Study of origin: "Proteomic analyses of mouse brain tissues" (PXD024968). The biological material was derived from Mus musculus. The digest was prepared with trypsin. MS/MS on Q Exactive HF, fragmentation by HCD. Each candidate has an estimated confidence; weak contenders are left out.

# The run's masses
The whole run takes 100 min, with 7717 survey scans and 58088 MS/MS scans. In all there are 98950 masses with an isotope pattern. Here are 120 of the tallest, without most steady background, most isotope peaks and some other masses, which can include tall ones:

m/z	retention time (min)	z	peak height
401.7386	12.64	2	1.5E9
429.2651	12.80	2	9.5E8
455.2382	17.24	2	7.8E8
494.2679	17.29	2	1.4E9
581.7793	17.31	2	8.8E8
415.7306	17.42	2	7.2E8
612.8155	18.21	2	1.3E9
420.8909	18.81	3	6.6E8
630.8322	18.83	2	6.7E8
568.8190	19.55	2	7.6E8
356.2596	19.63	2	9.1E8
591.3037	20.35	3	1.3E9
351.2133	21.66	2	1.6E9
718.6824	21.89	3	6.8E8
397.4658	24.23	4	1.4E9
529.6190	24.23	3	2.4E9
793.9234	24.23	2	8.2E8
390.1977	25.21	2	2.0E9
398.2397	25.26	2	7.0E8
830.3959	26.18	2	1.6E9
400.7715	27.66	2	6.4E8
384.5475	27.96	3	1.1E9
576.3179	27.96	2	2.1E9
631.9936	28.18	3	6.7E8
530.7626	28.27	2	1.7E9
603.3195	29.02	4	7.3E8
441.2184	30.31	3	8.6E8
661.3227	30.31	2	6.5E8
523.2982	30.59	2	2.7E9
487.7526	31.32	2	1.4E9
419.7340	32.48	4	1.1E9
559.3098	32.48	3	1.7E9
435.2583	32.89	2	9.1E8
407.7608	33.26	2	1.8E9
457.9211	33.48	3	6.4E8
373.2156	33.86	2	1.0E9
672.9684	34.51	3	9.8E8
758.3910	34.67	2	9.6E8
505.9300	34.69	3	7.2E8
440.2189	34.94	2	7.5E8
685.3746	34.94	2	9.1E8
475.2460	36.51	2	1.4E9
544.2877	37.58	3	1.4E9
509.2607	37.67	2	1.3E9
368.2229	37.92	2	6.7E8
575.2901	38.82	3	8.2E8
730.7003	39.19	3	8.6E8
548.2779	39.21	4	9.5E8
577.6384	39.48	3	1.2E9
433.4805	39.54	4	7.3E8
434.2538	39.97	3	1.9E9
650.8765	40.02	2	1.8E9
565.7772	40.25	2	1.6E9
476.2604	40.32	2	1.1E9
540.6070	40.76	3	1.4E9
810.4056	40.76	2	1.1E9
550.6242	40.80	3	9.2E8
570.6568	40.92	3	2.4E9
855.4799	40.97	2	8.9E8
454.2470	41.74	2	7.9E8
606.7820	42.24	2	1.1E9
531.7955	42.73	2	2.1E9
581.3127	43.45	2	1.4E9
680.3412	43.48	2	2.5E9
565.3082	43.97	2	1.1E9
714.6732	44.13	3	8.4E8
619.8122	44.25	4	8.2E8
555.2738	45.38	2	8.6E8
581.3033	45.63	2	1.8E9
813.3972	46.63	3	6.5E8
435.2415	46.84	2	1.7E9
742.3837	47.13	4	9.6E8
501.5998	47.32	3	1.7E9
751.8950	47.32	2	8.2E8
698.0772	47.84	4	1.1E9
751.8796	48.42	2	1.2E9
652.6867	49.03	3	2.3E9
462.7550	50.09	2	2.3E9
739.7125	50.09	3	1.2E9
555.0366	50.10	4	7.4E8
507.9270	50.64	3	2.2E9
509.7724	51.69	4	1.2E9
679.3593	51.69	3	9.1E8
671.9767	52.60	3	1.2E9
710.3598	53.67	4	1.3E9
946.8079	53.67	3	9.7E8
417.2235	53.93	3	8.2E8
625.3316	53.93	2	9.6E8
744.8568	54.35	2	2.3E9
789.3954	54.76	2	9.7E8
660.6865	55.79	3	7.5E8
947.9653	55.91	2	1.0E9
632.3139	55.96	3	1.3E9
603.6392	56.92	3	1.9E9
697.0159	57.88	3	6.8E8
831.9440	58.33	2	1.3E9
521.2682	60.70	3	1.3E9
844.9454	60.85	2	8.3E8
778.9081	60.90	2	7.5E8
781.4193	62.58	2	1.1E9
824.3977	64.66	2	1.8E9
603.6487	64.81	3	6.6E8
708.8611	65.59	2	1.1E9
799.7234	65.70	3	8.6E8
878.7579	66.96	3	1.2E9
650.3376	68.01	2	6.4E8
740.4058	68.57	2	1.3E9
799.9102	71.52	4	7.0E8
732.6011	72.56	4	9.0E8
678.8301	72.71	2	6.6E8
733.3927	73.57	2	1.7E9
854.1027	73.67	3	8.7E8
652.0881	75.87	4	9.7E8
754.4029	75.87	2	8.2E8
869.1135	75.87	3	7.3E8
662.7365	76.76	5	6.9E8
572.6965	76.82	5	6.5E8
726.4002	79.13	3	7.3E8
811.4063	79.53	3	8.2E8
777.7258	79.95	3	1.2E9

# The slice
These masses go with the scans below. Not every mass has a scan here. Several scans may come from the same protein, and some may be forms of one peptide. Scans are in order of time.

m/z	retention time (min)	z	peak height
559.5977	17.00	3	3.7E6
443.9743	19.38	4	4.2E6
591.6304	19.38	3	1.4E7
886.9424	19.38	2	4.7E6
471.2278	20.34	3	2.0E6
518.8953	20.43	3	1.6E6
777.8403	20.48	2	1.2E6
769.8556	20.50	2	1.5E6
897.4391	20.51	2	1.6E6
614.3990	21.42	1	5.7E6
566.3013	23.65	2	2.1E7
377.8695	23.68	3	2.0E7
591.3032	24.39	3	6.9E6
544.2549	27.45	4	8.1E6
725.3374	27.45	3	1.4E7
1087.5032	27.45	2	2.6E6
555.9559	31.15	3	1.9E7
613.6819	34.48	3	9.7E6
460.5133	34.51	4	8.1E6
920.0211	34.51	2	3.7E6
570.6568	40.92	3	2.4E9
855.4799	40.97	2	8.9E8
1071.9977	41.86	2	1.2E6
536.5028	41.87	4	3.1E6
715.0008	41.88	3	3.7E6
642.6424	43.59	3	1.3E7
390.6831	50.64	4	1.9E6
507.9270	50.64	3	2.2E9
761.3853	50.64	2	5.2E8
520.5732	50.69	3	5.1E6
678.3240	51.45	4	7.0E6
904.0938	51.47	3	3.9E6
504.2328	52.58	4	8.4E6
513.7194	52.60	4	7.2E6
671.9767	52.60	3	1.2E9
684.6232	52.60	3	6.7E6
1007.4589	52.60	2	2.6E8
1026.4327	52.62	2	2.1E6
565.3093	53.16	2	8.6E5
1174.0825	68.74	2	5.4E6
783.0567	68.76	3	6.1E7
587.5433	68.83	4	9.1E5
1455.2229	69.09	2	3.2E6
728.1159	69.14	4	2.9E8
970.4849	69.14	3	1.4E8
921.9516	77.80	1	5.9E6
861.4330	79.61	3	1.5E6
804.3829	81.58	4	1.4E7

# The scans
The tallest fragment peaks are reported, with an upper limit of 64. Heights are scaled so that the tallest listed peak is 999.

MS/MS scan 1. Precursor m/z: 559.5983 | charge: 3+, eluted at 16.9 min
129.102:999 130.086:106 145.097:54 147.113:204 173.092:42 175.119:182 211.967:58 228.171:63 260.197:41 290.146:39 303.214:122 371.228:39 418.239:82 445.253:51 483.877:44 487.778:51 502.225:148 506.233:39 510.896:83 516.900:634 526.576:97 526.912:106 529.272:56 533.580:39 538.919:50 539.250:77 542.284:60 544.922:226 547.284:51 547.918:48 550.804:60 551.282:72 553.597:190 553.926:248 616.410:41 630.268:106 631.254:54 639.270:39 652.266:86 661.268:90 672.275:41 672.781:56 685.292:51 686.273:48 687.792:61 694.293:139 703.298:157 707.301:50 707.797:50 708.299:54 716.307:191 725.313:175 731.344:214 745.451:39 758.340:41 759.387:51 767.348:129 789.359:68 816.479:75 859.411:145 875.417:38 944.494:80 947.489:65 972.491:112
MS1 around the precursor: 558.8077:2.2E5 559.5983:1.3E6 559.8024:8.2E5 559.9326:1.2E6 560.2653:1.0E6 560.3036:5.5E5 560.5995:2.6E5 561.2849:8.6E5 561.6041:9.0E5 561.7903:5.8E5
Labelled peaks:
* 147.113 = y1 +K
* 303.214 = y2 +R
* 418.239 = y3 +D
* 547.284 = y4 +E
* 725.313 = y11++
* 483.877 = y11+++
* 789.359 = y12++ +K
* 526.576 = y12+++
* 228.171 = b2 +VK
* 687.792 = b11++
* 129.102 = y1-H2O
* 130.086 = y1-NH3
* 529.272 = y4-H2O
* 716.307 = y11-H2O++
* 553.597 = prec-H2O+++
* 553.926 = prec-NH3+++
* 371.228 = internal-KEL
* 526.912 = y12+++ isotope
ID: VKELTYQTEEDRK, carrying a calcium ion in place of two protons (+37.947 Da) at an undetermined site
Confidence: good, 90%

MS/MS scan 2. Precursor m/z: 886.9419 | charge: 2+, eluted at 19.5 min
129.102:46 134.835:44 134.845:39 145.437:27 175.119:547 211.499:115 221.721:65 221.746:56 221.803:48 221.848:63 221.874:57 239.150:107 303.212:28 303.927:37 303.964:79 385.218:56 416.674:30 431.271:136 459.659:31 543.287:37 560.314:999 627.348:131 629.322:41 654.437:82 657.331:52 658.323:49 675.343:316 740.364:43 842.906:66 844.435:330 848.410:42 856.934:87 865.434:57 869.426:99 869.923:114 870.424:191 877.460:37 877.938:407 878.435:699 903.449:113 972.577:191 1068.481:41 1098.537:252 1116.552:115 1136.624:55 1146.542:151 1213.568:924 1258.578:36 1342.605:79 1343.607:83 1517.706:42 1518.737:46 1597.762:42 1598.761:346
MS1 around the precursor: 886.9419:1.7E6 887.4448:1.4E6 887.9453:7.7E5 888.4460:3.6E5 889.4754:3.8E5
Labelled peaks:
* 175.119 = y1 +R
* 303.212 = y2 +K
* 431.271 = y3 +Q
* 560.314 = y4 +E
* 675.343 = y5 +N[Deamidated]
* 903.449 = y7 +VE
* 1146.542 = y9 +NE
* 1517.706 = y12 +ELE
* 385.218 = b3 +VRE
* 627.348 = b5 +LE
* 870.424 = b7 +NE
* 1098.537 = b9 +VE
* 1213.568 = b10 +N[Deamidated]
* 1342.605 = b11 +E
* 1598.761 = b13 +QK
* 543.287 = y4-NH3
* 657.331 = y5-H2O
* 239.150 = b2-NH3
* 877.938 = prec-H2O++
* 878.435 = prec-NH3++
* 1343.607 = b11 isotope
ID: VRELENEVEN[Deamidated]EQKR
Confidence: firm, 99%

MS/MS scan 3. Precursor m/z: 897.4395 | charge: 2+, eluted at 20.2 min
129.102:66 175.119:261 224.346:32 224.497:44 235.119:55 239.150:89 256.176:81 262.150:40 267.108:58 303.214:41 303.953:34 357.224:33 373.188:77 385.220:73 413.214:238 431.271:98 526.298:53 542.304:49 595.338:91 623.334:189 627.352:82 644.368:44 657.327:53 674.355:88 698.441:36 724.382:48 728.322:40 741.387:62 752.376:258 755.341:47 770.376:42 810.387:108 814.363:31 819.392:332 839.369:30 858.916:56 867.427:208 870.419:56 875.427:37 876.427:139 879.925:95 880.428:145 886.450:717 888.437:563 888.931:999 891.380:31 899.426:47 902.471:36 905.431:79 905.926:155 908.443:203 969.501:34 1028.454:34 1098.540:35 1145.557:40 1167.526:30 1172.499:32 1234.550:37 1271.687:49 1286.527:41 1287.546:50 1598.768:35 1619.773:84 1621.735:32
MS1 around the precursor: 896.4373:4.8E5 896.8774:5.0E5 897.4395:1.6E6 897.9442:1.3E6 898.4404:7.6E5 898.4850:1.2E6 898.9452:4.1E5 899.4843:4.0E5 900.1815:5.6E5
Compared with scan 2, this peptide measures about 21.00 Da heavier. The peaks in common include scan 2's b3, b5, y1, y2 and y3. Moved by the same mass: that scan's b10 to 1234.550, b13 to 1619.773, y9 to 1167.526.
Labelled peaks:
* 175.119 = y1 +R
* 303.214 = y2 +K
* 431.271 = y3 +Q
* 674.355 = y5 +NE
* 902.471 = y7 +VE
* 1167.526 = y9 +NE[Cation:Na]
* 256.176 = b2 +VR
* 385.220 = b3 +E
* 627.352 = b5 +LE
* 741.387 = b6 +N
* 1234.550 = b10
* 1619.773 = b13 +EQK
* 810.387 = b13++
* 542.304 = y4-H2O
* 657.327 = y5-NH3
* 239.150 = b2-NH3
* 357.224 = a3
* 888.437 = prec-H2O++
* 888.931 = prec-NH3++
ID: VRELENEVENEQKR plus a sodium ion in place of a proton (+21.982 Da), site not determined
Confidence: good, 90%

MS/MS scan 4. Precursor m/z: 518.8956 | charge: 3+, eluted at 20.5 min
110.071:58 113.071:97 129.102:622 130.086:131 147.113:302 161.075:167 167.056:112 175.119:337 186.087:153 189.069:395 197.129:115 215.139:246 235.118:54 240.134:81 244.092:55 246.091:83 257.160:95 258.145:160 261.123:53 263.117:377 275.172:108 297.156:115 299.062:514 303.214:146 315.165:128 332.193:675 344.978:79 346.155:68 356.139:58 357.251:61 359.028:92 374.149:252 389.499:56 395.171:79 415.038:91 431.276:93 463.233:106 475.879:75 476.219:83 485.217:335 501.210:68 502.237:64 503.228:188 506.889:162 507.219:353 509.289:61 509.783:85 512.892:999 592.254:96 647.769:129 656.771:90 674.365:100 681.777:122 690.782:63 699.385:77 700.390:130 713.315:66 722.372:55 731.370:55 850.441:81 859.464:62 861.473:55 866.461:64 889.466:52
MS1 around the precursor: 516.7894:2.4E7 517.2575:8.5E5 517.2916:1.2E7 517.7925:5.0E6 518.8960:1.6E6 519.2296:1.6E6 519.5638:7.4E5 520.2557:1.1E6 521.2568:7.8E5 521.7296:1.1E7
Against scan 2, this peptide measures about 218.20 Da lighter. The peaks in common include that scan's y1, y2 and y3.
Labelled peaks:
* 175.119 = y1 +R
* 303.214 = y2 +K
* 431.276 = y3 +Q
* 674.365 = y5 +NE
* 592.254 = y9++
* 395.171 = y9+++
* 656.771 = y10++ +E
* 713.315 = y11++ +L
* 475.879 = y11+++
* 690.782 = b11++
* 647.769 = y10-H2O++
* 681.777 = b11-H2O++
* 215.139 = a2
* 512.892 = prec-H2O+++
ID: ELENEVENEQKR with a calcium ion in place of two protons (+37.947 Da); the site is not settled
Confidence: good, 90%

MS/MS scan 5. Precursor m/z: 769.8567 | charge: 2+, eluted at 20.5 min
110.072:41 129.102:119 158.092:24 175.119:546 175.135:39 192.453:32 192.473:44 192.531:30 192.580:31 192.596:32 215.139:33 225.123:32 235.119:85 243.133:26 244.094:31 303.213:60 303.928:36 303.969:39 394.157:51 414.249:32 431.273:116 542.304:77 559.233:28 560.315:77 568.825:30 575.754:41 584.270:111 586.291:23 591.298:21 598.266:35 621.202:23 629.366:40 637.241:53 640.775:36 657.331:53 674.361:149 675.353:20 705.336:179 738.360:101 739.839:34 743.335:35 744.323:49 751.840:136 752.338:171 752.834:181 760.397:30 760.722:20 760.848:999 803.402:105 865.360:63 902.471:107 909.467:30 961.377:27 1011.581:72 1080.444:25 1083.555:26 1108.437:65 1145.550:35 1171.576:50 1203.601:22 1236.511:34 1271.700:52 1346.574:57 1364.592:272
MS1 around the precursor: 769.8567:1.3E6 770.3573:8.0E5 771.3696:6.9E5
Relative to scan 3, this peptide measures about 255.17 Da lighter. The peaks in common include scan 3's y1, y2, y3, y5 and y7. Moved by the same mass: scan 3's b13 to 1364.592 (b11 here).
Labelled peaks:
* 175.119 = y1 +R
* 303.213 = y2 +K
* 431.273 = y3 +Q
* 560.315 = y4 +E
* 674.361 = y5 +N
* 803.402 = y6 +E
* 902.471 = y7 +V
* 1145.550 = y9 +NE
* 705.336 = y11++ +LE[Cation:Na]
* 243.133 = b2 +EL
* 394.157 = b3 +E[Cation:Na]
* 637.241 = b5 +NE
* 865.360 = b7 +VE
* 1108.437 = b9 +NE
* 1236.511 = b10 +Q
* 1364.592 = b11 +K
* 158.092 = y1-NH3
* 414.249 = y3-NH3
* 542.304 = y4-H2O
* 657.331 = y5-NH3
* 225.123 = b2-H2O
* 961.377 = b8-H2O
* 1346.574 = b11-H2O
* 215.139 = a2
* 1080.444 = a9
* 760.848 = prec-H2O++
* 244.094 = internal-NE
ID: ELENEVENEQKR with a sodium ion in place of a proton (+21.982 Da); the site is not settled
Confidence: good, 90%

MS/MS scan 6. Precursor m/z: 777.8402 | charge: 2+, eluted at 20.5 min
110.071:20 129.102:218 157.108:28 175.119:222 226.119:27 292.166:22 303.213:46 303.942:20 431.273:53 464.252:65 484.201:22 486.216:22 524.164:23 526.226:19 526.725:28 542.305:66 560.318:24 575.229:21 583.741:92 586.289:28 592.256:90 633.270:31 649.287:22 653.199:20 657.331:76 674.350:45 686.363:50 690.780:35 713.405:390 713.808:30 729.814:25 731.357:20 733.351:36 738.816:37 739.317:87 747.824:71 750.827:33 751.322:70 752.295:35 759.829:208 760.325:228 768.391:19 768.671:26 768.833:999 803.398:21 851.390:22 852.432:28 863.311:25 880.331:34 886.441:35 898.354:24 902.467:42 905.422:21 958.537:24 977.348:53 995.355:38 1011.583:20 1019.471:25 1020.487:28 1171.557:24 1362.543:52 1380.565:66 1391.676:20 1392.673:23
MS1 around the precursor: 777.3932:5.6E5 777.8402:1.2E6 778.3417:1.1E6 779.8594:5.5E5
The same neutral mass as scan 4, in a different charge state and at about the same time. A modification may sit on another residue here, which would move the fragments between the two sites. Recurring here: that scan's b11++, y1, y2, y3 and y5.
Labelled peaks:
* 175.119 = y1 +R
* 303.213 = y2 +K
* 431.273 = y3 +Q
* 560.318 = y4 +E
* 674.350 = y5 +N
* 803.398 = y6 +E
* 902.467 = y7 +V
* 524.164 = b4
* 653.199 = b5 +E
* 995.355 = b8 +VEN
* 1380.565 = b11 +EQK
* 690.780 = b11++
* 157.108 = y1-H2O
* 542.305 = y4-H2O
* 657.331 = y5-NH3
* 863.311 = b7-H2O
* 977.348 = b8-H2O
* 1362.543 = b11-H2O
* 768.833 = prec-H2O++
* 486.216 = internal-LENE
ID: ELENEVENEQKR and a calcium ion in place of two protons (+37.947 Da), position not fixed by the fragments
Confidence: good, 90%

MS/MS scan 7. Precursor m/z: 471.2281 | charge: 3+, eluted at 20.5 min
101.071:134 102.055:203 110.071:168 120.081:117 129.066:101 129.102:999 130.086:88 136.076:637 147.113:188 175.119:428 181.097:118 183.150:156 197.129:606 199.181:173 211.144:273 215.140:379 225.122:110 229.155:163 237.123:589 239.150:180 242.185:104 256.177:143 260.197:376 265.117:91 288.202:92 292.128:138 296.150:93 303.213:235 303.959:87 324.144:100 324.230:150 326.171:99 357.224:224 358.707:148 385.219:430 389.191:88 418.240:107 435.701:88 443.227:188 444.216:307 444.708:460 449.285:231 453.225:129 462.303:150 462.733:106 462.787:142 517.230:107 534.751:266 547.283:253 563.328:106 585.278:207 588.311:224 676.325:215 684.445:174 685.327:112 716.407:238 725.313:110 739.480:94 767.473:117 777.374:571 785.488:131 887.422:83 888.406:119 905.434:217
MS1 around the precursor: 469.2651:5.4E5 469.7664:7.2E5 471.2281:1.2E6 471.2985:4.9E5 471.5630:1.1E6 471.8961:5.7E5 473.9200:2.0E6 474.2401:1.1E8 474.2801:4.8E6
Compared with scan 1, this peptide measures about 265.11 Da lighter. The peaks in common include that scan's y1, y2, y3 and y4.
Labelled peaks:
* 147.113 = y1 +K
* 303.213 = y2 +R
* 418.240 = y3 +D
* 547.283 = y4 +E
* 676.325 = y5 +E
* 777.374 = y6 +T
* 389.191 = y6++
* 905.434 = y7 +Q
* 453.225 = y7++
* 534.751 = y8++ +Y
* 585.278 = y9++ +T
* 129.102 = y1-H2O
* 130.086 = y1-NH3
* 887.422 = y7-H2O
* 888.406 = y7-NH3
* 444.216 = y7-H2O++
* 444.708 = y7-NH3++
* 225.122 = b2-H2O
* 326.171 = b3-H2O
* 102.055 = a1
* 215.140 = a2
* 101.071 = Imm-Q
* 136.076 = Imm-Y
ID: ELTYQTEEDRK
Confidence: firm, 99%

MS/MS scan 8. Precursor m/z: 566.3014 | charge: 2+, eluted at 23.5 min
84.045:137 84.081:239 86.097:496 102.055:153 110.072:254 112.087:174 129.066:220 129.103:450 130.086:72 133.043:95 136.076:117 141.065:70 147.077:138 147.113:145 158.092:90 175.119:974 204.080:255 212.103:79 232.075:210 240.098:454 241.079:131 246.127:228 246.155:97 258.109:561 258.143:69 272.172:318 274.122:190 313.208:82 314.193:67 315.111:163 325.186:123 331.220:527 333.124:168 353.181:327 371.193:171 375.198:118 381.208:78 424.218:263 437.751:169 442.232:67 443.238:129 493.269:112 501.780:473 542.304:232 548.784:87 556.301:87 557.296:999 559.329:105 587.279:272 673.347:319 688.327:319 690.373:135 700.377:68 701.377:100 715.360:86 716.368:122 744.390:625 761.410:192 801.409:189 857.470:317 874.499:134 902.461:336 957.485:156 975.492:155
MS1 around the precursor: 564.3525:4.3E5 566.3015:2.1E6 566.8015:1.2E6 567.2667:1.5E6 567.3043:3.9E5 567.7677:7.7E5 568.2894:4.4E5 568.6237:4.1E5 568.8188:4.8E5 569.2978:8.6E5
Labelled peaks:
* 175.119 = y1 +R
* 331.220 = y2 +R
* 559.329 = y4 +VE
* 690.373 = y5 +M
* 761.410 = y6 +A
* 381.208 = y6++
* 874.499 = y7 +L
* 437.751 = y7++
* 501.780 = y8++ +Q
* 258.109 = b2 +EQ
* 371.193 = b3 +L
* 442.232 = b4 +A
* 957.485 = b8
* 158.092 = y1-NH3
* 313.208 = y2-H2O
* 314.193 = y2-NH3
* 443.238 = y3-NH3
* 542.304 = y4-NH3
* 673.347 = y5-NH3
* 744.390 = y6-NH3
* 857.470 = y7-NH3
* 493.269 = y8-NH3++
* 240.098 = b2-H2O
* 241.079 = b2-NH3
* 353.181 = b3-H2O
* 424.218 = b4-H2O
* 102.055 = a1
* 557.296 = prec-H2O++
* 84.045 = Imm-E-H2O
* 86.097 = Imm-L/I
* 112.087 = Imm-R-NH3
ID: EQLAMVERR
Confidence: firm, 99%
Further peaks fit a co-eluting peptide: C[Carbamidomethyl]ATITPDEAR (2+, m/z 567.27): b2 232.075, y2 246.155, b3 333.124, y3 375.198, y5 587.279, y6 688.327, y7 801.409, y8 902.461

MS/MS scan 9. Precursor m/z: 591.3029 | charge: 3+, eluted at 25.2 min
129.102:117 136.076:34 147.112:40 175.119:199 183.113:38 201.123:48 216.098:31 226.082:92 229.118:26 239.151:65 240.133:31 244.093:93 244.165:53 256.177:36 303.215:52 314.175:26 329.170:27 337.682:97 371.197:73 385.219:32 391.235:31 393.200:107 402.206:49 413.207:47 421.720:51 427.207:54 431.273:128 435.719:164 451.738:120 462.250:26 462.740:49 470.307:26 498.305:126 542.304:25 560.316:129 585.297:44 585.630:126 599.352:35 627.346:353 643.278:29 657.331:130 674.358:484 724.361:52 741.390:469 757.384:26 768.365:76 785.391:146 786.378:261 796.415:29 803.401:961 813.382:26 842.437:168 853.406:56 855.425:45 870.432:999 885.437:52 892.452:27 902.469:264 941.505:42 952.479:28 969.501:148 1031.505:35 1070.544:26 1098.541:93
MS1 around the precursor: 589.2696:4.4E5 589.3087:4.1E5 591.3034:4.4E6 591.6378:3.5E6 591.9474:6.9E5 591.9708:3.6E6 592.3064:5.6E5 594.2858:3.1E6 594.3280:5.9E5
Against scan 2, the neutral mass is about 0.98 Da lighter. The peaks in common include scan 2's b3, b5, b7, b9, y1, y2, y3 and y4. Shifted by that mass: that scan's y5 to 674.358, y7 to 902.469.
Labelled peaks:
* 175.119 = y1 +R
* 303.215 = y2 +K
* 431.273 = y3 +Q
* 560.316 = y4 +E
* 674.358 = y5 +N
* 337.682 = y5++
* 803.401 = y6 +E
* 402.206 = y6++
* 902.469 = y7 +V
* 451.738 = y7++
* 1031.505 = y8 +E
* 256.177 = b2 +VR
* 385.219 = b3 +E
* 498.305 = b4 +L
* 627.346 = b5 +E
* 314.175 = b5++
* 741.390 = b6 +N
* 371.197 = b6++
* 870.432 = b7 +E
* 435.719 = b7++
* 969.501 = b8 +V
* 1098.541 = b9 +E
* 542.304 = y4-H2O
* 657.331 = y5-NH3
* 329.170 = y5-NH3++
* 785.391 = y6-H2O
* 786.378 = y6-NH3
* 393.200 = y6-H2O++
* 885.437 = y7-NH3
* 239.151 = b2-NH3
* 724.361 = b6-NH3
* 853.406 = b7-NH3
* 427.207 = b7-NH3++
* 952.479 = b8-NH3
* 470.307 = a4
* 599.352 = a5
* 842.437 = a7
* 941.505 = a8
* 1070.544 = a9
* 585.297 = prec-H2O+++
* 585.630 = prec-NH3+++
* 201.123 = internal-EV-CO
* 216.098 = internal-EN-CO
* 226.082 = internal-EN-H2O
* 229.118 = internal-EV
* 244.093 = internal-EN
ID: VRELENEVENEQKR
Confidence: firm, 99%

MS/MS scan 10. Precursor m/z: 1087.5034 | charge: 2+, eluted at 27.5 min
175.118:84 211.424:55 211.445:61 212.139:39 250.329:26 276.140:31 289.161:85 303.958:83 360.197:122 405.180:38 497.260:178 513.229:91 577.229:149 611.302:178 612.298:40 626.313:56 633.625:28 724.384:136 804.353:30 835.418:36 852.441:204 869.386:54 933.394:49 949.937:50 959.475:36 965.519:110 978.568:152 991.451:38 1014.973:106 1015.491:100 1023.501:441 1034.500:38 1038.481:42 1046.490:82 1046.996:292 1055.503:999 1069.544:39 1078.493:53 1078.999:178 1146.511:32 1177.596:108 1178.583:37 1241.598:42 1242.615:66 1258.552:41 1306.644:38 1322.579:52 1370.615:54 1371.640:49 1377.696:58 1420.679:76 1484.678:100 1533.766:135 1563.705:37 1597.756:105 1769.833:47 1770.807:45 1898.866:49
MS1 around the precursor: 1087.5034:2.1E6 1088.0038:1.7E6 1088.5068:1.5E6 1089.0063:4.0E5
Labelled peaks:
* 175.118 = y1 +R
* 289.161 = y2 +N
* 360.197 = y3 +A
* 497.260 = y4 +H
* 611.302 = y5 +N
* 724.384 = y6 +L
* 852.441 = y7 +Q
* 965.519 = y8 +I
* 1241.598 = y10 +M[Oxidation]E
* 1484.678 = y12 +NE
* 1597.756 = y13 +L
* 1769.833 = y15 +GD
* 1898.866 = y16 +E
* 949.937 = y16++
* 276.140 = b2 +KM[Oxidation]
* 405.180 = b3 +E
* 577.229 = b5 +GD
* 804.353 = b7 +LN
* 933.394 = b8 +E
* 1322.579 = b11 +M[Oxidation]EI
* 1563.705 = b13 +QL
* 835.418 = y7-NH3
* 612.298 = y10-H2O++
* 1306.644 = y11-CH4SO
* 1533.766 = y13-CH4SO
* 212.139 = b2-CH4SO
* 513.229 = b5-CH4SO
* 626.313 = b6-CH4SO
* 1258.552 = b11-CH4SO
* 991.451 = b17-H2O++
* 1055.503 = prec-CH4SO++
* 1078.493 = prec-H2O++
* 1078.999 = prec-NH3++
ID: KM[Oxidation]EGDLNEM[Oxidation]EIQLNHANR
Confidence: firm, 99%

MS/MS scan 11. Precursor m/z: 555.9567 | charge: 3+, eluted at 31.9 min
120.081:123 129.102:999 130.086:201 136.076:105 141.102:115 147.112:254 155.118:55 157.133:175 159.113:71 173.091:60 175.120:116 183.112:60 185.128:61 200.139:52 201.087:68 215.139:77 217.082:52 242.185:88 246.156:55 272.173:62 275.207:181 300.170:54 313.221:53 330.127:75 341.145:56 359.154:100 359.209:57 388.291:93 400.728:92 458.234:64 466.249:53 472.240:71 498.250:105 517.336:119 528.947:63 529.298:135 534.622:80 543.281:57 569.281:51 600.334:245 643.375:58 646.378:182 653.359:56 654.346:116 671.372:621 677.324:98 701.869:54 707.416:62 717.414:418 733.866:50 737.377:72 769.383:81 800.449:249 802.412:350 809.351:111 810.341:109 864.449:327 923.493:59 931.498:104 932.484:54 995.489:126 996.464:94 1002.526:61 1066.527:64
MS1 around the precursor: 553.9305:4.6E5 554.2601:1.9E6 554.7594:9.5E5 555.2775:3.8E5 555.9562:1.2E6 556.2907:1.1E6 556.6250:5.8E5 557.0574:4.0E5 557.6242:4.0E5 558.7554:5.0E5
Labelled peaks:
* 147.112 = y1 +K
* 275.207 = y2 +K
* 388.291 = y3 +L
* 517.336 = y4 +E
* 646.378 = y5 +E
* 717.414 = y6 +A
* 359.209 = y6++
* 864.449 = y7 +M[Oxidation]
* 995.489 = y8 +M
* 498.250 = y8++
* 1066.527 = y9 +A
* 569.281 = y10++ +A
* 677.324 = y12++ +TD
* 733.866 = y13++ +I
* 769.383 = y14++ +A
* 200.139 = b2 +KA
* 313.221 = b3 +I
* 529.298 = b5 +TD
* 600.334 = b6 +A
* 671.372 = b7 +A
* 802.412 = b8 +M
* 129.102 = y1-H2O
* 130.086 = y1-NH3
* 800.449 = y7-CH4SO
* 466.249 = y8-CH4SO++
* 1002.526 = y9-CH4SO
* 701.869 = y13-CH4SO++
* 183.112 = b2-NH3
* 653.359 = b7-H2O
* 654.346 = b7-NH3
* 643.375 = a7
* 534.622 = prec-CH4SO+++
* 157.133 = internal-AI-CO
* 173.091 = internal-AE-CO
* 185.128 = internal-AI
* 201.087 = internal-AE
* 215.139 = internal-IT
* 217.082 = internal-TD
* 242.185 = internal-LK
* 330.127 = internal-AEE
* 359.154 = internal-TDAA
ID: KAITDAAMM[Oxidation]AEELKK
Confidence: firm, 99%

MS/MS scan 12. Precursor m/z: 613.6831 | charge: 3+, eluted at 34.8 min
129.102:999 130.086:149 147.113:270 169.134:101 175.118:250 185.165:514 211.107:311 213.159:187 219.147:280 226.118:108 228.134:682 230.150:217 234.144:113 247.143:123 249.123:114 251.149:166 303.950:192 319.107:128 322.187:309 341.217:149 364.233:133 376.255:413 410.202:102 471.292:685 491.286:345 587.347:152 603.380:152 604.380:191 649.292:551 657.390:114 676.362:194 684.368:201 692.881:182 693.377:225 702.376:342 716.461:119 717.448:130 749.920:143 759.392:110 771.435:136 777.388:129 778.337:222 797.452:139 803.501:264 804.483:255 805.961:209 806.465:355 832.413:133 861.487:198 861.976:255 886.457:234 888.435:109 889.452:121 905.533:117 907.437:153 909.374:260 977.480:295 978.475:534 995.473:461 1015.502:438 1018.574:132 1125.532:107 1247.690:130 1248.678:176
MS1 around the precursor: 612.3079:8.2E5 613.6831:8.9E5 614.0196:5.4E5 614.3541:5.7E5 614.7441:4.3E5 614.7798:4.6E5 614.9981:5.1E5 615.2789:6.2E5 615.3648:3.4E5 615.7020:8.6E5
Labelled peaks:
* 147.113 = y1 +K
* 376.255 = y3 +TK
* 491.286 = y4 +N[Deamidated]
* 717.448 = y6 +LI
* 804.483 = y7 +S
* 905.533 = y8 +T
* 1248.678 = y11 +TQN
* 693.377 = y12++ +H
* 749.920 = y13++ +L
* 806.465 = y14++ +L
* 228.134 = b2 +VQ
* 341.217 = b3 +L
* 129.102 = y1-H2O
* 130.086 = y1-NH3
* 587.347 = y5-NH3
* 684.368 = y12-H2O++
* 797.452 = y14-H2O++
* 861.487 = y15-H2O++
* 861.976 = y15-NH3++
* 211.107 = b2-NH3
* 364.233 = internal-LLH
ID: VQLLHTQNTSLIN[Deamidated]TKK
Confidence: good, 95%

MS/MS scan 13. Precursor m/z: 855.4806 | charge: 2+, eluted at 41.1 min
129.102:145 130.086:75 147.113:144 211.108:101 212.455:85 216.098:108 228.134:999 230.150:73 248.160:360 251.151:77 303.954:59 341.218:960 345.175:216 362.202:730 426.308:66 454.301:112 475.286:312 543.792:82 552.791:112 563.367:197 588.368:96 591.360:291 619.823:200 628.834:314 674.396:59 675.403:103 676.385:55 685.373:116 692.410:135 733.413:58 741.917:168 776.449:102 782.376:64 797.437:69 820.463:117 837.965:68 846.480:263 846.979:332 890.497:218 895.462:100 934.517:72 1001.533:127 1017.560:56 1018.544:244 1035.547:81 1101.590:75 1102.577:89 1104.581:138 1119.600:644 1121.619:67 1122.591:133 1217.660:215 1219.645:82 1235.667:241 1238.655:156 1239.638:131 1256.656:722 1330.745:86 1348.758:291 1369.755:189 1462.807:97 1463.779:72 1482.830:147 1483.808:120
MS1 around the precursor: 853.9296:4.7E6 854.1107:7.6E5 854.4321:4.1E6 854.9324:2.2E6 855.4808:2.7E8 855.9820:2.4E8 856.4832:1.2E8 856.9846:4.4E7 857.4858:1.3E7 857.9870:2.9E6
Compared with scan 12, this peptide measures about 129.08 Da lighter. The peaks in common include scan 12's b2, b3 and y1. Moved by the same mass: that scan's y4 to 362.202 (y3 here), y6 to 588.368 (y5 here), y7 to 675.403 (y6 here), y8 to 776.449 (y7 here), y11 to 1119.600 (y10 here).
Labelled peaks:
* 147.113 = y1 +K
* 248.160 = y2 +T
* 362.202 = y3 +N
* 475.286 = y4 +I
* 588.368 = y5 +L
* 675.403 = y6 +S
* 776.449 = y7 +T
* 890.497 = y8 +N
* 1018.544 = y9 +Q
* 1119.600 = y10 +T
* 1256.656 = y11 +H
* 628.834 = y11++
* 1369.755 = y12 +L
* 685.373 = y12++
* 1482.830 = y13 +L
* 741.917 = y13++
* 228.134 = b2 +VQ
* 341.218 = b3 +L
* 454.301 = b4 +L
* 591.360 = b5 +H
* 692.410 = b6 +T
* 820.463 = b7 +Q
* 934.517 = b8 +N
* 1035.547 = b9 +T
* 1122.591 = b10 +S
* 1235.667 = b11 +L
* 1348.758 = b12 +I
* 1462.807 = b13 +N
* 129.102 = y1-H2O
* 130.086 = y1-NH3
* 230.150 = y2-H2O
* 345.175 = y3-NH3
* 1001.533 = y9-NH3
* 1101.590 = y10-H2O
* 1102.577 = y10-NH3
* 1238.655 = y11-H2O
* 1239.638 = y11-NH3
* 619.823 = y11-H2O++
* 733.413 = y13-NH3++
* 797.437 = y14-NH3++
* 211.108 = b2-NH3
* 674.396 = b6-H2O
* 1017.560 = b9-H2O
* 1104.581 = b10-H2O
* 552.791 = b10-H2O++
* 1217.660 = b11-H2O
* 1330.745 = b12-H2O
* 426.308 = a4
* 563.367 = a5
* 846.480 = prec-H2O++
* 846.979 = prec-NH3++
* 216.098 = internal-NT
* 251.151 = internal-LH
ID: VQLLHTQNTSLINTK
Confidence: firm, 99%

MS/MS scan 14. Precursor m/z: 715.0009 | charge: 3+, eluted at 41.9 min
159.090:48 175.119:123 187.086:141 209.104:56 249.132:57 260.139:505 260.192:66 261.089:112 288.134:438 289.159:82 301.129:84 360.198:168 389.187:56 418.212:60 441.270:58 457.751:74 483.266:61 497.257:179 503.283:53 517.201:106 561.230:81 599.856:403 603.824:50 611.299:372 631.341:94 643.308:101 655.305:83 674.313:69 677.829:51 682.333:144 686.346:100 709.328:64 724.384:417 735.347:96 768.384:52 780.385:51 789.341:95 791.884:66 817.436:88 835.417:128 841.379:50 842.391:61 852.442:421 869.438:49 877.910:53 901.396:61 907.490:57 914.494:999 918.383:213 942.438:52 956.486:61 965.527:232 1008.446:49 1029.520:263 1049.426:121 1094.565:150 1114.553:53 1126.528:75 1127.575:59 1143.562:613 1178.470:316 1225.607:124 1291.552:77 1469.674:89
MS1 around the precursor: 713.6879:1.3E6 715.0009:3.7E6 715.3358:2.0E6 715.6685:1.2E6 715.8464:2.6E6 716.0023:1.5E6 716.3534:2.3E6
Against scan 10, this peptide measures about 31.01 Da lighter. The peaks in common include scan 10's y1, y2, y3, y4, y5, y6, y7 and y8. Moved by the same mass: that scan's b11 to 1291.552.
Labelled peaks:
* 175.119 = y1 +R
* 289.159 = y2 +N
* 360.198 = y3 +A
* 497.257 = y4 +H
* 249.132 = y4++
* 611.299 = y5 +N
* 724.384 = y6 +L
* 852.442 = y7 +Q
* 965.527 = y8 +I
* 483.266 = y8++
* 1094.565 = y9 +E
* 1225.607 = y10 +M
* 677.829 = y11++ +E
* 1469.674 = y12 +N[Deamidated]
* 735.347 = y12++
* 791.884 = y13++ +L
* 877.910 = y15++ +GD
* 942.438 = y16++ +E
* 260.139 = b2 +KM
* 389.187 = b3 +E
* 561.230 = b5 +GD
* 674.313 = b6 +L
* 789.341 = b7 +N[Deamidated]
* 918.383 = b8 +E
* 1049.426 = b9 +M
* 1178.470 = b10 +E
* 1291.552 = b11 +I
* 835.417 = y7-NH3
* 418.212 = y7-NH3++
* 709.328 = prec-NH3+++
* 209.104 = internal-HA
* 261.089 = internal-ME
ID: KMEGDLN[Deamidated]EMEIQLNHANR
Confidence: firm, 99%

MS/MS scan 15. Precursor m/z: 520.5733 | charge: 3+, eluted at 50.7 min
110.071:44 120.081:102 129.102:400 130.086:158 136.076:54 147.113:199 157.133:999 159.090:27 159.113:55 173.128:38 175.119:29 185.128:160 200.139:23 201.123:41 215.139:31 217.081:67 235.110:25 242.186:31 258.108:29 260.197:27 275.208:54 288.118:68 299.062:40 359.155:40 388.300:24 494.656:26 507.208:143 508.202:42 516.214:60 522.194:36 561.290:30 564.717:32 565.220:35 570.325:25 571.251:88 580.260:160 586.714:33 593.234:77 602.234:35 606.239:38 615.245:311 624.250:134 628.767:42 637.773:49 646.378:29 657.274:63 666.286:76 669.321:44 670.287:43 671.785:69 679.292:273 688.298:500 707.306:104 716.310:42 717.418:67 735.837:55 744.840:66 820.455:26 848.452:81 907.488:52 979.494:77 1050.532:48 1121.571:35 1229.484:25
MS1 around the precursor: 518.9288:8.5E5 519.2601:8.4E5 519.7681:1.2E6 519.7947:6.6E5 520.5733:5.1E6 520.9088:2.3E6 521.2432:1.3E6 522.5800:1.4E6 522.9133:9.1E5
Against scan 11, this peptide measures about 106.15 Da lighter. Shared peaks include that scan's y1, y2, y5 and y6.
Labelled peaks:
* 147.113 = y1 +K
* 275.208 = y2 +K
* 646.378 = y5 +EEL
* 717.418 = y6 +A
* 848.452 = y7 +M
* 979.494 = y8 +M
* 1050.532 = y9 +A
* 1121.571 = y10 +A
* 561.290 = y10++
* 637.773 = y11++ +D[Cation:Ca]
* 688.298 = y12++ +T
* 744.840 = y13++ +I
* 185.128 = b2 +AI
* 707.306 = b13++
* 129.102 = y1-H2O
* 130.086 = y1-NH3
* 628.767 = y11-H2O++
* 679.292 = y12-H2O++
* 735.837 = y13-H2O++
* 157.133 = a2
* 215.139 = internal-IT
* 242.186 = internal-LK
ID: AITDAAMMAEELKK + a calcium ion in place of two protons (+37.947 Da) (site open)
Confidence: good, 90%

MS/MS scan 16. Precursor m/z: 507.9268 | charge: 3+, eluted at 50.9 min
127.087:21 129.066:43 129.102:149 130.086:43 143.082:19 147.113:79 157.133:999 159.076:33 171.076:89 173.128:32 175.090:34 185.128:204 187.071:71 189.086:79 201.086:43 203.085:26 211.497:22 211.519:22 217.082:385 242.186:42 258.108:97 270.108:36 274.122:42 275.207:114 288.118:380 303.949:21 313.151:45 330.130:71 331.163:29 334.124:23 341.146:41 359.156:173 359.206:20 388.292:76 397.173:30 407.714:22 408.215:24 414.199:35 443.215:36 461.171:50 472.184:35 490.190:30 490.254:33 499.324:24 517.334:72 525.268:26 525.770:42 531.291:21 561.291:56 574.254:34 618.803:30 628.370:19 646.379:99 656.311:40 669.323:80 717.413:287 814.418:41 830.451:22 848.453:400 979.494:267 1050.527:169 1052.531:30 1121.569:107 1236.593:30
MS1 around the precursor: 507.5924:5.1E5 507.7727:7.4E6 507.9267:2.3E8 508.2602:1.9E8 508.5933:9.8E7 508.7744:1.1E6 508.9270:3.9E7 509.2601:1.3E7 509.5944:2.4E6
Relative to scan 15, the neutral mass is about 37.94 Da lighter. Shared peaks include that scan's y2, y5, y6, y7, y8, y9, y10 and y10++. Shifted by that mass, divided by the ion's charge: scan 15's y11++ to 618.803, y12++ to 669.323.
Labelled peaks:
* 147.113 = y1 +K
* 275.207 = y2 +K
* 388.292 = y3 +L
* 517.334 = y4 +E
* 646.379 = y5 +E
* 717.413 = y6 +A
* 848.453 = y7 +M
* 979.494 = y8 +M
* 490.254 = y8++
* 1050.527 = y9 +A
* 525.770 = y9++
* 1121.569 = y10 +A
* 561.291 = y10++
* 1236.593 = y11 +D
* 618.803 = y11++
* 669.323 = y12++ +T
* 185.128 = b2 +AI
* 129.102 = y1-H2O
* 130.086 = y1-NH3
* 499.324 = y4-H2O
* 628.370 = y5-H2O
* 830.451 = y7-H2O
* 525.268 = b6-H2O
* 656.311 = b7-H2O
* 157.133 = a2
* 143.082 = internal-AA
* 159.076 = internal-DA-CO
* 175.090 = internal-AM-CO
* 187.071 = internal-DA
* 189.086 = internal-TD-CO
* 201.086 = internal-AE
* 203.085 = internal-AM
* 217.082 = internal-TD
* 242.186 = internal-LK
* 258.108 = internal-DAA
* 270.108 = internal-TDA-H2O
* 274.122 = internal-AAM
* 288.118 = internal-TDA
* 330.130 = internal-AEE
* 334.124 = internal-AMM
* 359.156 = internal-TDAA
* 443.215 = internal-AEEL
* 461.171 = internal-MAEE
ID: AITDAAMMAEELKK
Confidence: firm, 99%

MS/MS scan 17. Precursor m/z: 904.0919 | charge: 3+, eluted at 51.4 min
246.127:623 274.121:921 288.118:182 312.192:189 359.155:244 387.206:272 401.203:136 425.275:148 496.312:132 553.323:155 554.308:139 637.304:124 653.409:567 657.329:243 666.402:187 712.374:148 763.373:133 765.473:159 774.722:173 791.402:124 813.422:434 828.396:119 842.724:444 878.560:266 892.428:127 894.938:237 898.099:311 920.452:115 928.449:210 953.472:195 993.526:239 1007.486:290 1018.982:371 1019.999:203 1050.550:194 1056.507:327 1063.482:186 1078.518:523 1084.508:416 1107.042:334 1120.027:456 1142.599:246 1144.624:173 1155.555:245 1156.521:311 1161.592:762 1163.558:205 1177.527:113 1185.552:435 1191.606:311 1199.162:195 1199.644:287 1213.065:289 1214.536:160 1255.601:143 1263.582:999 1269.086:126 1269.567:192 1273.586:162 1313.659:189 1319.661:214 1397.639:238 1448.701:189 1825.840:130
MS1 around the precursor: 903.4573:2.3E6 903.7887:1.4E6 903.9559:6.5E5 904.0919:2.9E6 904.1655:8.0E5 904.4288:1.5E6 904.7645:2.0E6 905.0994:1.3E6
Relative to scan 16, the neutral mass is about 1188.50 Da heavier. Shifted by that mass, divided by the ion's charge: that scan's y8++ to 1084.508 (y18++ here), y9++ to 1120.027 (y19++ here), y10++ to 1155.555 (y20++ here), y11++ to 1213.065 (y21++ here), y12++ to 1263.582 (y22++ here).
Labelled peaks:
* 554.308 = y4
* 712.374 = y6 +SA
* 813.422 = y7 +T
* 928.449 = y8 +D
* 1056.507 = y9 +Q
* 1185.552 = y10 +E
* 1313.659 = y11 +K
* 657.329 = y11++
* 953.472 = y16++
* 1018.982 = y17++ +M
* 1084.508 = y18++ +M
* 1120.027 = y19++ +A
* 1155.555 = y20++ +A
* 1213.065 = y21++ +D
* 1263.582 = y22++ +T
* 842.724 = y22+++
* 401.203 = b4
* 1397.639 = b13
* 763.373 = b14++ +K
* 898.099 = prec-H2O+++
* 274.121 = internal-AAM
* 288.118 = internal-TDA
* 359.155 = internal-TDAA
ID: AITDAAMMAEELKKEQDTSAHLER plus a sodium ion in place of a proton (+21.982 Da), site not determined
Confidence: good, 90%

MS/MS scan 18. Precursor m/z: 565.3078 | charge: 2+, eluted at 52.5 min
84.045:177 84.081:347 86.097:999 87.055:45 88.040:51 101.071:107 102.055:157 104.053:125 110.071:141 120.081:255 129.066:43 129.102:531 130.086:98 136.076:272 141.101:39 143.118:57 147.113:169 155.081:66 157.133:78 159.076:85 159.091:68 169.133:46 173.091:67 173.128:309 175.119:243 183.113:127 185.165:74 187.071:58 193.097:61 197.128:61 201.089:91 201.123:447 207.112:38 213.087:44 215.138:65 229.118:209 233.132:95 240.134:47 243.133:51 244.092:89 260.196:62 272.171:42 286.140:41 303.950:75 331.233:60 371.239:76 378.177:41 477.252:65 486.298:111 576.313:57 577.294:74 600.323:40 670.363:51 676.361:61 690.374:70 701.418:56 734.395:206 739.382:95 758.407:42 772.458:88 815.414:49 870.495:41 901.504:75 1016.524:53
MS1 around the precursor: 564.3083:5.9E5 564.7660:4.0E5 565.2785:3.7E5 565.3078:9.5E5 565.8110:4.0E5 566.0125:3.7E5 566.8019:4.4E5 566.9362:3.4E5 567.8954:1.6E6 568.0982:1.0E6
Labelled peaks:
* 147.113 = y1 +K
* 260.196 = y2 +L
* 331.233 = y3 +A
* 701.418 = y6 +EQL
* 772.458 = y7 +A
* 901.504 = y8 +E
* 1016.524 = y9 +D
* 229.118 = b2 +LD
* 129.102 = y1-H2O
* 130.086 = y1-NH3
* 201.123 = a2
* 84.045 = Imm-E-H2O
* 84.081 = Imm-K-NH3
* 86.097 = Imm-L/I
* 88.040 = Imm-D
* 101.071 = Imm-Q
* 102.055 = Imm-E
ID: LDEAEQLALK
Confidence: tentative, 50%
Next best: LDEAEQIALK (tentative, 50%)

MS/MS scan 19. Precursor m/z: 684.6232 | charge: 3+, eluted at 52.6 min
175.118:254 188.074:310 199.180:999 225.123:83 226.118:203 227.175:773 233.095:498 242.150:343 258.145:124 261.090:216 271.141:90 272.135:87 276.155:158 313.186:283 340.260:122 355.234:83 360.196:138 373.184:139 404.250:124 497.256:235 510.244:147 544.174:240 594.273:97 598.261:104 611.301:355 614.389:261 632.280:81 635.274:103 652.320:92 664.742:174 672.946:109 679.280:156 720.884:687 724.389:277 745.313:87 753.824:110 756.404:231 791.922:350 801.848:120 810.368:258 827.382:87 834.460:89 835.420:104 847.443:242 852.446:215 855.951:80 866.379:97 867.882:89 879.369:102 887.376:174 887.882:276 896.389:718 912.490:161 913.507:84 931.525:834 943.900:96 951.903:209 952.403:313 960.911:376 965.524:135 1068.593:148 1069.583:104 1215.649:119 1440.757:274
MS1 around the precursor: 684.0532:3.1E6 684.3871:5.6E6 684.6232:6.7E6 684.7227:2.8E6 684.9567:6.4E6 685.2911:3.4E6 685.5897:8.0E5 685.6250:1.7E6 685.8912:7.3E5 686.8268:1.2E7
Compared with scan 14, this peptide measures about 91.13 Da lighter. Shared peaks include that scan's y1, y3, y4, y5, y6, y7 and y8.
Labelled peaks:
* 175.118 = y1 +R
* 360.196 = y3 +AN
* 497.256 = y4 +H
* 611.301 = y5 +N
* 724.389 = y6 +L
* 852.446 = y7 +Q
* 965.524 = y8 +I
* 632.280 = y10++ +ME[Cation:Ca]
* 753.824 = y12++ +NE
* 810.368 = y13++ +L
* 867.882 = y14++ +D
* 896.389 = y15++ +G
* 960.911 = y16++ +E
* 261.090 = b2 +ME
* 272.135 = y2-NH3
* 594.273 = y5-NH3
* 835.420 = y7-NH3
* 745.313 = y12-NH3++
* 801.848 = y13-NH3++
* 887.376 = y15-H2O++
* 887.882 = y15-NH3++
* 951.903 = y16-H2O++
* 952.403 = y16-NH3++
* 233.095 = a2
* 355.234 = internal-IQL
ID: MEGDLNEMEIQLNHANR plus a calcium ion in place of two protons (+37.947 Da), site not determined
Confidence: good, 90%

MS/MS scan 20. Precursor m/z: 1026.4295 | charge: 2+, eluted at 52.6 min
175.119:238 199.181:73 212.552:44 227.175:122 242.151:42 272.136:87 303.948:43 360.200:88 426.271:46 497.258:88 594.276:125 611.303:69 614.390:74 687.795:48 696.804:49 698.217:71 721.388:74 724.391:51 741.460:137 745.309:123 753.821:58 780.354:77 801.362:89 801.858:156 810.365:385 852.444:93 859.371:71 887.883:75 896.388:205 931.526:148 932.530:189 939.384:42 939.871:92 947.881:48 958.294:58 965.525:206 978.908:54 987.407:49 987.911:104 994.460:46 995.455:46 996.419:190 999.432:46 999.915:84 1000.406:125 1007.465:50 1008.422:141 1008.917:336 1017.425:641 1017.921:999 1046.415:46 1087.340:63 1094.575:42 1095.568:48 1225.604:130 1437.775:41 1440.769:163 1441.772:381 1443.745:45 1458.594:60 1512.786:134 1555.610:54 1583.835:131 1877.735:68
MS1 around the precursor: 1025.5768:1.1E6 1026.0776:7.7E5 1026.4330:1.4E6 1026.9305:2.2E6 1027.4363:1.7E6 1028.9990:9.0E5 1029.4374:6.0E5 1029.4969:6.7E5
Labelled peaks: none
ID: unknown

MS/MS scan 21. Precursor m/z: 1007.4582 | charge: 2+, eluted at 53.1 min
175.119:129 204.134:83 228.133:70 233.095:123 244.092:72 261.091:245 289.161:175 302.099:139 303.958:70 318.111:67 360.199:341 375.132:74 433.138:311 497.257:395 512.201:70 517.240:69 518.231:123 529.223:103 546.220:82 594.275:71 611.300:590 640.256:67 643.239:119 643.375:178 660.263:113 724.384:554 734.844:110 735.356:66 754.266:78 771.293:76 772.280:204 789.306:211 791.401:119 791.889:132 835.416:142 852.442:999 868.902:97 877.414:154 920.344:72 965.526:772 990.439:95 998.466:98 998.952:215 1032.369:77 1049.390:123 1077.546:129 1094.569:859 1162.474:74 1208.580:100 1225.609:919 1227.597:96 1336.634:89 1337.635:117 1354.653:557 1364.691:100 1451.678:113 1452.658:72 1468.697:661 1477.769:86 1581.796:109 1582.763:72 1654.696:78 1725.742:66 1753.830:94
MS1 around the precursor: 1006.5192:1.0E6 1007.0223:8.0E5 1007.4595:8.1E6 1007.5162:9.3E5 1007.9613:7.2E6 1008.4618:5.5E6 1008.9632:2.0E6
Relative to scan 19, the neutral mass is about 37.95 Da lighter. Shared peaks include that scan's b2, y1, y3, y4, y5, y6, y7 and y8. Moved by the same mass, divided by the ion's charge: scan 19's y12++ to 734.844, y15++ to 877.414.
Labelled peaks:
* 175.119 = y1 +R
* 289.161 = y2 +N
* 360.199 = y3 +A
* 497.257 = y4 +H
* 611.300 = y5 +N
* 724.384 = y6 +L
* 852.442 = y7 +Q
* 965.526 = y8 +I
* 1094.569 = y9 +E
* 1225.609 = y10 +M
* 1354.653 = y11 +E
* 1468.697 = y12 +N
* 734.844 = y12++
* 1753.830 = y15 +GDL
* 877.414 = y15++
* 261.091 = b2 +ME
* 318.111 = b3 +G
* 433.138 = b4 +D
* 546.220 = b5 +L
* 660.263 = b6 +N
* 789.306 = b7 +E
* 920.344 = b8 +M
* 1049.390 = b9 +E
* 1162.474 = b10 +I
* 1725.742 = b15
* 594.275 = y5-NH3
* 835.416 = y7-NH3
* 1077.546 = y9-NH3
* 1208.580 = y10-NH3
* 1336.634 = y11-H2O
* 1337.635 = y11-NH3
* 1451.678 = y12-NH3
* 868.902 = y15-NH3++
* 643.239 = b6-NH3
* 771.293 = b7-H2O
* 772.280 = b7-NH3
* 1032.369 = b9-NH3
* 233.095 = a2
* 518.231 = a5
* 998.952 = prec-NH3++
* 228.133 = internal-LN
* 244.092 = internal-NE
* 302.099 = internal-EGD
* 375.132 = internal-NEM
ID: MEGDLNEMEIQLNHANR
Confidence: firm, 99%

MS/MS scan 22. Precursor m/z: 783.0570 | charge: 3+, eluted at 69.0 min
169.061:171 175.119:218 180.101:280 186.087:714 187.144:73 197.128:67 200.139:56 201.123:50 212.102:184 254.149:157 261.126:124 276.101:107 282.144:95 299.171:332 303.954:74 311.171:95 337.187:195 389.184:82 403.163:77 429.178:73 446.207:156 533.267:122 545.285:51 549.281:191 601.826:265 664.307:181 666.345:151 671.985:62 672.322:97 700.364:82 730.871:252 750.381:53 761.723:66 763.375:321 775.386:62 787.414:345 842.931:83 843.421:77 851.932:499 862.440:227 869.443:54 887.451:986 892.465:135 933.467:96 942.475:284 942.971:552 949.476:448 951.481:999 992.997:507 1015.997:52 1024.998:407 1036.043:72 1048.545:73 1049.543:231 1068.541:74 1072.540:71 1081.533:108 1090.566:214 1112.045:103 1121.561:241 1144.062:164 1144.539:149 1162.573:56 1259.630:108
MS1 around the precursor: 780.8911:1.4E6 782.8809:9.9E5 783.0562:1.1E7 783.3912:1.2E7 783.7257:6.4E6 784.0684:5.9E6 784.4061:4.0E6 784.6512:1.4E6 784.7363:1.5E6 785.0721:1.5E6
Labelled peaks:
* 175.119 = y1 +R
* 533.267 = y4 +QTE
* 775.386 = y6 +LE
* 933.467 = y8 +AS
* 545.285 = y9++ +R
* 601.826 = y10++ +L
* 666.345 = y11++ +E
* 730.871 = y12++ +E
* 787.414 = y13++ +I
* 851.932 = y14++ +E
* 887.451 = y15++ +A
* 951.481 = y16++ +Q
* 1024.998 = y17++ +M[Oxidation]
* 1081.533 = y18++ +L
* 186.087 = b2 +AN
* 299.171 = b3 +L
* 446.207 = b4 +M[Oxidation]
* 843.421 = b15++
* 1072.540 = y9-NH3
* 842.931 = y14-H2O++
* 942.475 = y16-H2O++
* 942.971 = y16-NH3++
* 992.997 = y17-CH4SO++
* 1015.997 = y17-H2O++
* 1049.543 = y18-CH4SO++
* 169.061 = b2-NH3
* 282.144 = b3-NH3
* 429.178 = b4-NH3
* 761.723 = prec-CH4SO+++
* 201.123 = internal-SL
* 261.126 = internal-LM[Oxidation]
* 276.101 = internal-M[Oxidation]Q
* 389.184 = internal-LM[Oxidation]Q
ID: ANLM[Oxidation]QAEIEELRASLEQTER
Confidence: firm, 99%
Further peaks fit a co-eluting peptide: LTGM[Oxidation]AFRVPTPNVSVVDLTC[Carbamidomethyl]R (3+, m/z 783.74): y4 549.281, y5 664.307, y6 763.375, y7 862.440, b8 892.465, y8 949.476, y9 1048.545, b10 1090.566

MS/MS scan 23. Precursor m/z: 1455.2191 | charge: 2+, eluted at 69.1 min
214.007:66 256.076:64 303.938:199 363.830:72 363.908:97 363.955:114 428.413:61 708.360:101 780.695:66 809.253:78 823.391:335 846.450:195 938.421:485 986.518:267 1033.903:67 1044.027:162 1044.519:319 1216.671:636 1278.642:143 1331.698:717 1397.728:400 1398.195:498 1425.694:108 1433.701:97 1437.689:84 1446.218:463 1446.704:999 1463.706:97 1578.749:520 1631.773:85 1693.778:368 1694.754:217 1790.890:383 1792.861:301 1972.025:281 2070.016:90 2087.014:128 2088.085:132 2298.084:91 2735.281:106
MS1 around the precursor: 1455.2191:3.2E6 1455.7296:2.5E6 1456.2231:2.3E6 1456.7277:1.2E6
Labelled peaks:
* 846.450 = y7
* 1216.671 = y10 +LKE
* 1331.698 = y11 +D
* 1972.025 = y17
* 986.518 = y17++
* 1044.027 = y18++ +D
* 1397.728 = y24++
* 708.360 = b6
* 823.391 = b7 +D
* 938.421 = b8 +D
* 1278.642 = b11 +ALR
* 1463.706 = b13 +GQ
* 1578.749 = b14 +D
* 1693.778 = b15 +D
* 2070.016 = y18-NH3
* 1446.218 = prec-H2O++
ID: DTQLHLDDALRGQDDLKEQLAMVER
Confidence: good, 90%

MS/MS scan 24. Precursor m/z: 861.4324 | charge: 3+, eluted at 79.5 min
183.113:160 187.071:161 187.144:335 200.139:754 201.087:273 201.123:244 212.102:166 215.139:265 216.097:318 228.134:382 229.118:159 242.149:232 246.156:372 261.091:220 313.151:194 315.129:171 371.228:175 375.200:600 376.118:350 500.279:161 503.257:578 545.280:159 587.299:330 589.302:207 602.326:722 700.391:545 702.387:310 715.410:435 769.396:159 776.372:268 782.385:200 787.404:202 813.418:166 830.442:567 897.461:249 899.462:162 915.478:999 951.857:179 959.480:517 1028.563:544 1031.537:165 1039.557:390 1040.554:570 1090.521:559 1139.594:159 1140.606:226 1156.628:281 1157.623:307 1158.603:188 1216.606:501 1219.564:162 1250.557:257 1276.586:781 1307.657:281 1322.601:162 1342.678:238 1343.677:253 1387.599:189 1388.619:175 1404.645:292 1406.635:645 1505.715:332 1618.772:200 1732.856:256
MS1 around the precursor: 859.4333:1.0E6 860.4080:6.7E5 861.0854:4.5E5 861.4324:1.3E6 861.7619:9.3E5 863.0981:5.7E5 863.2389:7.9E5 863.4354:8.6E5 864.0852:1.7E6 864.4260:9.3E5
Labelled peaks:
* 246.156 = y2 +AR
* 375.200 = y3 +E
* 503.257 = y4 +Q
* 602.326 = y5 +V
* 715.410 = y6 +I
* 830.442 = y7 +D
* 959.480 = y8 +E
* 1090.521 = y9 +M
* 1219.564 = y10 +E
* 1276.586 = y11 +G
* 1404.645 = y12 +Q
* 813.418 = y7-NH3
* 315.129 = internal-QGE
* 376.118 = internal-MED
ID: KKLETDISQIQGEMEDIVQEAR with a sodium ion in place of a proton (+21.982 Da) (unlocalised)
Confidence: good, 90%

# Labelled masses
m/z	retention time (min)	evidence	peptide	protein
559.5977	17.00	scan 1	VKELTYQTEEDRK + a calcium ion in place of two protons (+37.947 Da) (site open)	Myh4 (or a close relative)
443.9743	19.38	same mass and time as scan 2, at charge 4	VRELENEVEN[Deamidated]EQKR	Myh4
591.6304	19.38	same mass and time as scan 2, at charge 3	VRELENEVEN[Deamidated]EQKR	Myh4
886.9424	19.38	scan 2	VRELENEVEN[Deamidated]EQKR	Myh4
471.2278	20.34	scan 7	ELTYQTEEDRK	Myh4 (or a close relative)
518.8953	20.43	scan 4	ELENEVENEQKR with a calcium ion in place of two protons (+37.947 Da); the site is not settled	Myh4
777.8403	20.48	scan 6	ELENEVENEQKR with a calcium ion in place of two protons (+37.947 Da) (unlocalised)	Myh4
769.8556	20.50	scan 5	ELENEVENEQKR + a sodium ion in place of a proton (+21.982 Da) (site open)	Myh4
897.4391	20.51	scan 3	VRELENEVENEQKR with a sodium ion in place of a proton (+21.982 Da) (unlocalised)	Myh4
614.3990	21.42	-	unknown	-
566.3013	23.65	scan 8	EQLAMVERR	Myh4 (or a close relative)
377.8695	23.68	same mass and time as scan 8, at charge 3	EQLAMVERR	Myh4 (or a close relative)
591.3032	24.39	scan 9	VRELENEVENEQKR	Myh4
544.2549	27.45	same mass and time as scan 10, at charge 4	KM[Oxidation]EGDLNEM[Oxidation]EIQLNHANR	Myh4 (or a close relative)
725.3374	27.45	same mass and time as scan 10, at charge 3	KM[Oxidation]EGDLNEM[Oxidation]EIQLNHANR	Myh4 (or a close relative)
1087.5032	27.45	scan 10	KM[Oxidation]EGDLNEM[Oxidation]EIQLNHANR	Myh4 (or a close relative)
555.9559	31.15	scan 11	KAITDAAMM[Oxidation]AEELKK	Myh4 (or a close relative)
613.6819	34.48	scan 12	VQLLHTQNTSLIN[Deamidated]TKK	Myh4 (or a close relative)
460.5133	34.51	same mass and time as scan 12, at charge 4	VQLLHTQNTSLIN[Deamidated]TKK	Myh4 (or a close relative)
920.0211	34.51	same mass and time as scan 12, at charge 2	VQLLHTQNTSLIN[Deamidated]TKK	Myh4 (or a close relative)
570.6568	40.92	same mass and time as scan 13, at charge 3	VQLLHTQNTSLINTK	Myh4 (or a close relative)
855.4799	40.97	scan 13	VQLLHTQNTSLINTK	Myh4 (or a close relative)
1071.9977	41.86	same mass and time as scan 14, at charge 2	KMEGDLN[Deamidated]EMEIQLNHANR	Myh4 (or a close relative)
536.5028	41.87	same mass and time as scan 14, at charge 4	KMEGDLN[Deamidated]EMEIQLNHANR	Myh4 (or a close relative)
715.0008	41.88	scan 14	KMEGDLN[Deamidated]EMEIQLNHANR	Myh4 (or a close relative)
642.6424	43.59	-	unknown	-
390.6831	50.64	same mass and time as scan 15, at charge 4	AITDAAMMAEELKK plus a calcium ion in place of two protons (+37.947 Da), site not determined	Myh4 (or a close relative)
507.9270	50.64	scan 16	AITDAAMMAEELKK	Myh4 (or a close relative)
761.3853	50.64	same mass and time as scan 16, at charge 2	AITDAAMMAEELKK	Myh4 (or a close relative)
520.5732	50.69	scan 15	AITDAAMMAEELKK plus a calcium ion in place of two protons (+37.947 Da), site not determined	Myh4 (or a close relative)
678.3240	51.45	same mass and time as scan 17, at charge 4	AITDAAMMAEELKKEQDTSAHLER plus a sodium ion in place of a proton (+21.982 Da), site not determined	Myh4 (or a close relative)
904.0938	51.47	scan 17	AITDAAMMAEELKKEQDTSAHLER, carrying a sodium ion in place of a proton (+21.982 Da) at an undetermined site	Myh4 (or a close relative)
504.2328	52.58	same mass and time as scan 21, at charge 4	MEGDLNEMEIQLNHANR	Myh4 (or a close relative)
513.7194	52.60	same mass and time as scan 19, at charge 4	MEGDLNEMEIQLNHANR with a calcium ion in place of two protons (+37.947 Da) (unlocalised)	Myh4 (or a close relative)
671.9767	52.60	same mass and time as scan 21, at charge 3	MEGDLNEMEIQLNHANR	Myh4 (or a close relative)
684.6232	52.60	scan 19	MEGDLNEMEIQLNHANR, carrying a calcium ion in place of two protons (+37.947 Da) at an undetermined site	Myh4 (or a close relative)
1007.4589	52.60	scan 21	MEGDLNEMEIQLNHANR	Myh4 (or a close relative)
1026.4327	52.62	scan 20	unknown	-
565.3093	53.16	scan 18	LDEAEQLALK (I or L uncertain)	Myh4 (or a close relative)
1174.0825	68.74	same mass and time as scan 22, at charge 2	ANLM[Oxidation]QAEIEELRASLEQTER	Myh4
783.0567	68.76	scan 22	ANLM[Oxidation]QAEIEELRASLEQTER	Myh4
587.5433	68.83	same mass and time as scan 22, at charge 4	ANLM[Oxidation]QAEIEELRASLEQTER	Myh4
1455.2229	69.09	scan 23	DTQLHLDDALRGQDDLKEQLAMVER	Myh4
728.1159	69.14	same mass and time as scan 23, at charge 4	DTQLHLDDALRGQDDLKEQLAMVER	Myh4
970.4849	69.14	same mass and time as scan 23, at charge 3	DTQLHLDDALRGQDDLKEQLAMVER	Myh4
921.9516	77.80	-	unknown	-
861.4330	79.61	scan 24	KKLETDISQIQGEMEDIVQEAR with a sodium ion in place of a proton (+21.982 Da) (unlocalised)	Myh4 (or a close relative)
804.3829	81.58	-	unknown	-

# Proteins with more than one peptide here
- Scans 1, 2, 3, 4, 5, 6, 7, 8, 9, 10, 11, 12, 13, 14, 15, 16, 17, 18, 19, 21, 22, 23 and 24: 16 peptides of Myosin-4 (Myh4, Q5SX39). These scans cover residues 1621-1638, 1656-1701, 1717-1753, 1761-1785, 1801-1810, 1823-1836 and 1851-1863 of its 1939 residues. 12 of the peptides could also come from a close relative.